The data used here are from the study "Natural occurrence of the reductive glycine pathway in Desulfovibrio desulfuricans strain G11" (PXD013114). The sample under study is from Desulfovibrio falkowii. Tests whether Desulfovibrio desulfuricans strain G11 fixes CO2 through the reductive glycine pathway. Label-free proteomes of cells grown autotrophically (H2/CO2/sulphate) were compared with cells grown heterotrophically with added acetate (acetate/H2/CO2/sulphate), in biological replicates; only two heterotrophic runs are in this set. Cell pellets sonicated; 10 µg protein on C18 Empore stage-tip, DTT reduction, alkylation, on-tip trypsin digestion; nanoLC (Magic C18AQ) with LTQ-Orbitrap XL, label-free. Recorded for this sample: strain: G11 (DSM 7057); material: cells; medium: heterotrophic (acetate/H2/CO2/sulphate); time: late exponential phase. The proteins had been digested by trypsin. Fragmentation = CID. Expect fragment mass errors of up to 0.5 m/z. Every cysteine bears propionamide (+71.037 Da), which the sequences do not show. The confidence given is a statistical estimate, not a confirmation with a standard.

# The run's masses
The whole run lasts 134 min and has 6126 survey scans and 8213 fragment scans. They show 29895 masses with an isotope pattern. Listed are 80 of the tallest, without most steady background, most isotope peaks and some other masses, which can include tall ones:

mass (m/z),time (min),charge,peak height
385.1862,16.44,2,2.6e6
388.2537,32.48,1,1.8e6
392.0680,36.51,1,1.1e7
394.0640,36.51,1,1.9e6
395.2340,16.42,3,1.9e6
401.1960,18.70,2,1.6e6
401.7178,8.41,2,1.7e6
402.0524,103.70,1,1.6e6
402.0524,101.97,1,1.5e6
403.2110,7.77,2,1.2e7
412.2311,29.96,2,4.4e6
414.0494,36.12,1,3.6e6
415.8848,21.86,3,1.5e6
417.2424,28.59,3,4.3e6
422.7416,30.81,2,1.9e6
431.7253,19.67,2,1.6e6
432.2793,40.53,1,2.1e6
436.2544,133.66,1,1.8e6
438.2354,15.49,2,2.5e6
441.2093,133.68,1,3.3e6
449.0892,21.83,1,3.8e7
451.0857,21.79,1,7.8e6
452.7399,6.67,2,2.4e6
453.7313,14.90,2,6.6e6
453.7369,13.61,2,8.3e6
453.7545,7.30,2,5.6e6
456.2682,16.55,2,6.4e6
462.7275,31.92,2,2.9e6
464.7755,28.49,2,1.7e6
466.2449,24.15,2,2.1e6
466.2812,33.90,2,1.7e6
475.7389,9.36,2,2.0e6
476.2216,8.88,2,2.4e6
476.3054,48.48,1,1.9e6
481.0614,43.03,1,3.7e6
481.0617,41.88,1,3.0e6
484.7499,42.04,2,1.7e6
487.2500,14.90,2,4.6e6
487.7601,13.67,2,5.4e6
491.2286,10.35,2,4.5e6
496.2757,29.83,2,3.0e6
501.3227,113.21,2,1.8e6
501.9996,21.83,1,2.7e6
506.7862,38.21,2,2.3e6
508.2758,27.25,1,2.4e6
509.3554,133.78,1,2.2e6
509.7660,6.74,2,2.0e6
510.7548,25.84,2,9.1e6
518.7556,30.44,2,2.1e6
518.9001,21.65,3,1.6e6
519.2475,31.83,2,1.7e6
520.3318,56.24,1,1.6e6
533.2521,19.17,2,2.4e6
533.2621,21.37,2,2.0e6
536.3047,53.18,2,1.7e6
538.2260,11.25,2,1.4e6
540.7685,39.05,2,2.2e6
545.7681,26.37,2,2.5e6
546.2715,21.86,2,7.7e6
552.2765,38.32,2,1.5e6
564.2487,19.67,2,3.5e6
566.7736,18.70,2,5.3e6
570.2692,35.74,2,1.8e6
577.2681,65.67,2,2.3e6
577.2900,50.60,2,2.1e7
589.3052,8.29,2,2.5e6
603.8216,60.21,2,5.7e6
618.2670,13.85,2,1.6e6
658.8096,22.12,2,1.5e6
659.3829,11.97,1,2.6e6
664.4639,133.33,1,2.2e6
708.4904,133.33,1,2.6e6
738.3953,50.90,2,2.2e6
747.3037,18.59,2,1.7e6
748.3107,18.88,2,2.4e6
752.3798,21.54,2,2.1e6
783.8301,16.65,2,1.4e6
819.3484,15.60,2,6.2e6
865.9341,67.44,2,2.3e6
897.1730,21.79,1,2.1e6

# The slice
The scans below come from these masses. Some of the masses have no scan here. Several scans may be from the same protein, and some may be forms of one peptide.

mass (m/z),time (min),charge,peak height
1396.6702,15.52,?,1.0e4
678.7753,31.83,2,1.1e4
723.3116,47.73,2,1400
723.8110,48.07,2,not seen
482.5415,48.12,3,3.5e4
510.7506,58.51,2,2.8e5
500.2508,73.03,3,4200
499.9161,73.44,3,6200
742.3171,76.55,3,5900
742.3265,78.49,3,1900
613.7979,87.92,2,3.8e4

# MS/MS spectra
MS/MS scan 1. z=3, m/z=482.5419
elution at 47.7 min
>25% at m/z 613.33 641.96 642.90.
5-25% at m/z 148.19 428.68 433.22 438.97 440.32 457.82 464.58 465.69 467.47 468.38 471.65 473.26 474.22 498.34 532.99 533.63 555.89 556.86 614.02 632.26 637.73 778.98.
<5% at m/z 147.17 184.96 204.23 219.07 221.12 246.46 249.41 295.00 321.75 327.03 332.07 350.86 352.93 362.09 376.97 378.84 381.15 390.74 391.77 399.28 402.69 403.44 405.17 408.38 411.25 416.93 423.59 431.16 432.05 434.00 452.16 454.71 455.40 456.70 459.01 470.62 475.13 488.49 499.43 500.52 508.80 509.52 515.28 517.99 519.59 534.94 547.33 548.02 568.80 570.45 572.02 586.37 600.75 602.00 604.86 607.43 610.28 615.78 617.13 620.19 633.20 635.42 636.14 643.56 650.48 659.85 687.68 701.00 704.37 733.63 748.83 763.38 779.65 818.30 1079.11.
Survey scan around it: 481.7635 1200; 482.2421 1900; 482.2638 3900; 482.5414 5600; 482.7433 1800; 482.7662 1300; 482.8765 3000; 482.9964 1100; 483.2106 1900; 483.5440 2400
Best candidate: YGDDYQCHFVK, probability 0.99
Ion assignments:
- y1, 147.17
- b2, 221.12
- y7++, 498.34
- y8++, 555.89
- y9++, 613.33
- y10++, 641.96
- y5, 704.37

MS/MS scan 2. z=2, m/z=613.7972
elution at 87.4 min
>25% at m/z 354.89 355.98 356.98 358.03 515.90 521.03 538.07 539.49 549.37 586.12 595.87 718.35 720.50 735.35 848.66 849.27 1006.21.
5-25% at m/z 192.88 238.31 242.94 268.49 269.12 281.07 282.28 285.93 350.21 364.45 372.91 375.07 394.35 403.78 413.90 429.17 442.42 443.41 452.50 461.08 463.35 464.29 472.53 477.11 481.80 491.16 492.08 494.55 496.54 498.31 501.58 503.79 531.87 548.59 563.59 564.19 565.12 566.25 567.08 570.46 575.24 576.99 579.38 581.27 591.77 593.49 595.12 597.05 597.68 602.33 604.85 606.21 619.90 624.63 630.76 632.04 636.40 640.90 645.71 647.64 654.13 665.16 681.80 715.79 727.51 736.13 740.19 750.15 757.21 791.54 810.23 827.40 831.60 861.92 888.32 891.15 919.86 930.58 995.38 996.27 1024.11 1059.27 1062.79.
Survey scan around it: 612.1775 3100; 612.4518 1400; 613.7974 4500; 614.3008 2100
Best candidate: GYDGVMLLGCK, probability 0.98
Ion assignments:
- a2, 192.88
- b4-H2O, 375.07
- y4, 491.16
- y9++, 503.79
- parent-H2O++, 604.85
- y6, 735.35
- b8, 849.27
- b9-H2O, 888.32
- y9, 1006.21

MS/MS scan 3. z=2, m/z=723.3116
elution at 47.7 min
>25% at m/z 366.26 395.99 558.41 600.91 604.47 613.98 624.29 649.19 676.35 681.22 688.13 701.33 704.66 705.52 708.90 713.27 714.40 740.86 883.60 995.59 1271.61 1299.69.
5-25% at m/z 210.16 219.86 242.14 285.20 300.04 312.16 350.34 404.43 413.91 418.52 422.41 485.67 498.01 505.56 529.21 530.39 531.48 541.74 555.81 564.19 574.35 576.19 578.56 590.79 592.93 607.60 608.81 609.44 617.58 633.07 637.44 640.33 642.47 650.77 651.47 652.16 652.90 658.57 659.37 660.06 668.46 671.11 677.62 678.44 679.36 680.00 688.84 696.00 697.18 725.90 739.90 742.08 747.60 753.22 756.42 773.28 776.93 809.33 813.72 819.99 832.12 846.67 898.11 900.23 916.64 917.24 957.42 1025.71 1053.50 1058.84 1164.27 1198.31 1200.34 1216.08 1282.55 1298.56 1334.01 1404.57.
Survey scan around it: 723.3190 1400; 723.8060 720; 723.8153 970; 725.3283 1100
Best candidate: YGDDYQCHFVK, probability 0.99
Ion assignments:
- y8++, 555.81
- b9++, 600.91
- y5, 704.66
- y5 iso1, 705.52
- parent-H2O++, 714.40
- y7, 995.59
- b8, 1053.50
- b9, 1200.34
- y10 or b10-NH3, 1282.55
- b10, 1299.69

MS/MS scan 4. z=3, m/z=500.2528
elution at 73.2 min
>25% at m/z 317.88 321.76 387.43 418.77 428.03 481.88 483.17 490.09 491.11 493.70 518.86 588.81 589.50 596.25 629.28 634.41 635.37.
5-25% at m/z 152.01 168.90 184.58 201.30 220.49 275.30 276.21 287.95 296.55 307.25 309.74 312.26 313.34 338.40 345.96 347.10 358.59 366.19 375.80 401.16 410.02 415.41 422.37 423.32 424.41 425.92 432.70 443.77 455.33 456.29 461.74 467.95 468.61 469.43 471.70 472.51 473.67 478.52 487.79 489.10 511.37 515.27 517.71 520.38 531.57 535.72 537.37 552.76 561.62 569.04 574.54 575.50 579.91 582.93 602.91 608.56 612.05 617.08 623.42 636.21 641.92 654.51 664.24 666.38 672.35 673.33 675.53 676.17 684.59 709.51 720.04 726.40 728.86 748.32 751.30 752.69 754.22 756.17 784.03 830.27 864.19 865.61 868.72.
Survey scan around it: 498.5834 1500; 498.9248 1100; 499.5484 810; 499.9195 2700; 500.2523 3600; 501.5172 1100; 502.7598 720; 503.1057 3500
Best candidate: FCADKDLPLNYK selected as M+1, probability 0.99
Ion assignments:
- b7++, 432.70
- b4-H2O, 490.09
- parent-H2O+++, 493.70
- y10++, 588.81
- y5, 634.41
- b6, 751.30
- b7, 864.19

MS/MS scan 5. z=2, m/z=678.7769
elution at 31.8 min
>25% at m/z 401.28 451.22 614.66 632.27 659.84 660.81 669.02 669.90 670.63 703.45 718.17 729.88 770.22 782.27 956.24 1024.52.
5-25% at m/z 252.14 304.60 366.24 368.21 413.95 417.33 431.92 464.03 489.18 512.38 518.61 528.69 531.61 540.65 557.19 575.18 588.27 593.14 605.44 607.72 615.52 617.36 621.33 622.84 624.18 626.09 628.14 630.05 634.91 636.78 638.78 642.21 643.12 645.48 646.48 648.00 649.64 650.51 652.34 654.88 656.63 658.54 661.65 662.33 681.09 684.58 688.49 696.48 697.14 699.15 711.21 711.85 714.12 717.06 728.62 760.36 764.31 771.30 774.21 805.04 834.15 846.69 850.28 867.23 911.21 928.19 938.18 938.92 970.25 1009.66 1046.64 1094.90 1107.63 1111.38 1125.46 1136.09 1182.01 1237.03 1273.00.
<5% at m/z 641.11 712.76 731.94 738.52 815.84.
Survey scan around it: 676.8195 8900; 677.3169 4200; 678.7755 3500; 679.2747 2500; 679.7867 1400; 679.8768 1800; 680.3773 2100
Best candidate: CGTCFGACPER, probability 0.99
Ion assignments:
- y3, 401.28
- b4-H2O, 489.18
- y4, 575.18
- y5, 646.48
- parent-H2O++, 669.90
- y6, 703.45
- b6, 711.21
- b7-H2O, 764.31
- b7, 782.27
- y7, 850.28
- b8, 956.24
- y8, 1024.52
- y9, 1125.46

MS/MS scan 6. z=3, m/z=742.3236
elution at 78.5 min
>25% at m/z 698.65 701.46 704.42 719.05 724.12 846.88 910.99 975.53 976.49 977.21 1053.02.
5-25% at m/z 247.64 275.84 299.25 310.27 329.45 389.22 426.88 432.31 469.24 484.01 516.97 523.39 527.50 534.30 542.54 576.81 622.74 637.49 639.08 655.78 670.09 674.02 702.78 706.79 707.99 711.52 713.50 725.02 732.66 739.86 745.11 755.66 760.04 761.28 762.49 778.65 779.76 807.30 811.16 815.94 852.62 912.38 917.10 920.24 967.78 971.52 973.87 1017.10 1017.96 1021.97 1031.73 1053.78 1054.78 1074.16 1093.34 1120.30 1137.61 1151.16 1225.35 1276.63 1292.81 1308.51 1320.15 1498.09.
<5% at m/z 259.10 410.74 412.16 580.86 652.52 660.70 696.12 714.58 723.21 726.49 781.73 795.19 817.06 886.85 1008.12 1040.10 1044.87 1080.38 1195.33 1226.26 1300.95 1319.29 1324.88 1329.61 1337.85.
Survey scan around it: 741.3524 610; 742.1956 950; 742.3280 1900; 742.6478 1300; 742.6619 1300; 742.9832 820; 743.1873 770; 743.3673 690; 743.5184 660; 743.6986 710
Best candidate: CTEECPFGALDDDEKGTPR, probability 0.90
Ion assignments:
- y4-H2O, 412.16
- y9++, 516.97
- b4, 534.30
- y12++, 637.49
- y15++, 846.88
- y16++, 910.99
- y17++, 975.53
- b17++, 977.21
- b18-H2O++ or y18-H2O++, 1017.10
- b9, 1080.38
- b11, 1308.51

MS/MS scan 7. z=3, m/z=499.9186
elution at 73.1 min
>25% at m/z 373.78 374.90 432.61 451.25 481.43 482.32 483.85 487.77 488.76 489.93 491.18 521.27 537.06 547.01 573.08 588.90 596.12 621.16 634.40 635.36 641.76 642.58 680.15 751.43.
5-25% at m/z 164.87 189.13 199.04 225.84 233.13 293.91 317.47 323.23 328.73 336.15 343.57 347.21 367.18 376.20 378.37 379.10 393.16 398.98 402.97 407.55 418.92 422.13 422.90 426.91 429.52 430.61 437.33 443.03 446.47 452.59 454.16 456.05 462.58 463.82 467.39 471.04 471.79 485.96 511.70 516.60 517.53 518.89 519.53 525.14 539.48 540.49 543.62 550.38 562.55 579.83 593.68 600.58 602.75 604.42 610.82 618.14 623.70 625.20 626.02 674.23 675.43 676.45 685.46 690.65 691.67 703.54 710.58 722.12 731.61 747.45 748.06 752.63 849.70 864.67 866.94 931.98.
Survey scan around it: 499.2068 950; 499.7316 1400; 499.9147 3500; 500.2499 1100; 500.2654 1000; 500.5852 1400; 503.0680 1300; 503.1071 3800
Best candidate: FCADKDLPLNYK, probability 0.98
Ion assignments:
- b3, 393.16
- b7++, 432.61
- y11+++, 451.25
- b8++, 481.43
- y10++, 588.90
- y5, 634.40
- y5 iso1, 635.36
- y6, 747.45
- b6, 751.43

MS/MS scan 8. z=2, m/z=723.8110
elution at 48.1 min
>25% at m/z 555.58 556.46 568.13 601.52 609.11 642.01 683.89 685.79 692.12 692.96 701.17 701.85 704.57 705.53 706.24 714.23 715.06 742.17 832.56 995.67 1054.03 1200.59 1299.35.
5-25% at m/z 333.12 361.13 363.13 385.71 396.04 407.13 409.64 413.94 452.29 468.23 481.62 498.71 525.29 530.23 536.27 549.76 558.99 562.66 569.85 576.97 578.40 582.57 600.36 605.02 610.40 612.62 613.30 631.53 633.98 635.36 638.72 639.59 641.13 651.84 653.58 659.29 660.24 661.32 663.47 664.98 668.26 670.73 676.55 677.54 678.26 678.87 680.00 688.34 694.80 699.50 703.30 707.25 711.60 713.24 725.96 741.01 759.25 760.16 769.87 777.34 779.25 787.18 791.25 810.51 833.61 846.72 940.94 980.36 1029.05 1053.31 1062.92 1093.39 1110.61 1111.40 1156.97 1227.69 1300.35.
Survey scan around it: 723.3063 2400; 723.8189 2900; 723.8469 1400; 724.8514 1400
Best candidate: YGDDYQCHFVK selected as M+1, probability 0.99
Ion assignments:
- y10++, 642.01
- y5, 704.57
- parent-H2O++, 714.23
- b6, 742.17
- y6, 832.56
- y6 iso1, 833.61
- y7, 995.67
- b8, 1053.31
- y8, 1110.61
- b9, 1200.59

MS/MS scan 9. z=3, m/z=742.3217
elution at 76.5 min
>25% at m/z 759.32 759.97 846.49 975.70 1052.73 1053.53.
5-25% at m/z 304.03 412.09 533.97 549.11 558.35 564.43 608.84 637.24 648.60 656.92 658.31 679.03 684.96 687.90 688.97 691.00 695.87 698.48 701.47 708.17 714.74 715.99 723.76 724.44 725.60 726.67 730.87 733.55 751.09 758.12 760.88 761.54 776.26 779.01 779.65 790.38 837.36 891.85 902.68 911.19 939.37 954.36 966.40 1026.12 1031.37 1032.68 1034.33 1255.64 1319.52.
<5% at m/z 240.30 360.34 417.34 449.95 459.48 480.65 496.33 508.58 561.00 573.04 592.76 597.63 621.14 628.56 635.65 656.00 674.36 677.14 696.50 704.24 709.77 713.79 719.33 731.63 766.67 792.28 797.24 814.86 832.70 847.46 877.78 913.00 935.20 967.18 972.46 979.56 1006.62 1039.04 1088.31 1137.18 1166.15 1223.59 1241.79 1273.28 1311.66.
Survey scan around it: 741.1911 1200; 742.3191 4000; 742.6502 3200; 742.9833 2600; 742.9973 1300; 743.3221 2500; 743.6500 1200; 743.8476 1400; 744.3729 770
Same precursor as scan 6, but 2 min earlier. The peaks in common include that scan's b4, y12++, y15++, y16++ and y17++.
Best candidate: CTEECPFGALDDDEKGTPR, probability 0.99
Ion assignments:
- b4, 533.97
- y5, 558.35
- y11++, 608.84
- y12++, 637.24
- b5, 708.17
- y14++, 759.32
- y15-H2O++, 837.36
- y15++, 846.49
- y16++, 911.19
- y17-H2O++, 966.40
- y17++, 975.70
- y12-H2O, 1255.64

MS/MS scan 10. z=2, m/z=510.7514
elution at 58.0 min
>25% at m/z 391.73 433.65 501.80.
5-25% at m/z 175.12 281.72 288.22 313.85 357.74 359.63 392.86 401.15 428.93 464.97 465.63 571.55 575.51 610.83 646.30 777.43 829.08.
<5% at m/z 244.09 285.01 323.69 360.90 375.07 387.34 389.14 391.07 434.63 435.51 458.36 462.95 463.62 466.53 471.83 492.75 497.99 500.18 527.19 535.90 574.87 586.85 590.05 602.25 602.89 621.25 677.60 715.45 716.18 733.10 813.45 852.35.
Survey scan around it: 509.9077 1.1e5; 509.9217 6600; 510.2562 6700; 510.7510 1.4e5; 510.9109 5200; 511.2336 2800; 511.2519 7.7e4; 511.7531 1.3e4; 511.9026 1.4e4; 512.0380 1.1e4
Best candidate: QDMACLIR, probability 0.99
Ion assignments:
- y1, 175.12
- b2, 244.09
- y2, 288.22
- y3, 401.15
- parent-H2O++, 501.80
- y4, 575.51
- y5, 646.30
- b6-H2O, 715.45
- b6-NH3, 716.18
- y6, 777.43

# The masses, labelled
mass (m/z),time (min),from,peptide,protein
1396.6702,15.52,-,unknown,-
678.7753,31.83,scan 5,CGTCFGACPER,Hydrogenase iron-sulfur subunit (A0ABQ0E4F5)
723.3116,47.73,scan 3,YGDDYQCHFVK,Hydrogenase iron-sulfur subunit (A0ABQ0E4F5)
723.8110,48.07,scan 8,YGDDYQCHFVK selected as M+1,Hydrogenase iron-sulfur subunit (A0ABQ0E4F5)
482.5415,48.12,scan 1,YGDDYQCHFVK,Hydrogenase iron-sulfur subunit (A0ABQ0E4F5)
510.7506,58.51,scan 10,QDMACLIR,-
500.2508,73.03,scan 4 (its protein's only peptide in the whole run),FCADKDLPLNYK selected as M+1,rpsR (rests on one peptide)
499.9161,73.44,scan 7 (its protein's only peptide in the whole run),FCADKDLPLNYK,rpsR (rests on one peptide)
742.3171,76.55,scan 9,CTEECPFGALDDDEKGTPR,Hydrogenase iron-sulfur subunit (A0ABQ0E4F5)
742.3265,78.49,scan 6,CTEECPFGALDDDEKGTPR,Hydrogenase iron-sulfur subunit (A0ABQ0E4F5)
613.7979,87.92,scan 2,GYDGVMLLGCK,Hydrogenase iron-sulfur subunit (A0ABQ0E4F5)

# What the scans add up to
- Scans 1, 2, 3, 5, 6, 8 and 9: 4 peptides of Hydrogenase iron-sulfur subunit (Defa_00590, A0ABQ0E4F5). These scans cover residues 555-573, 582-592 and 674-695 of its 756 residues.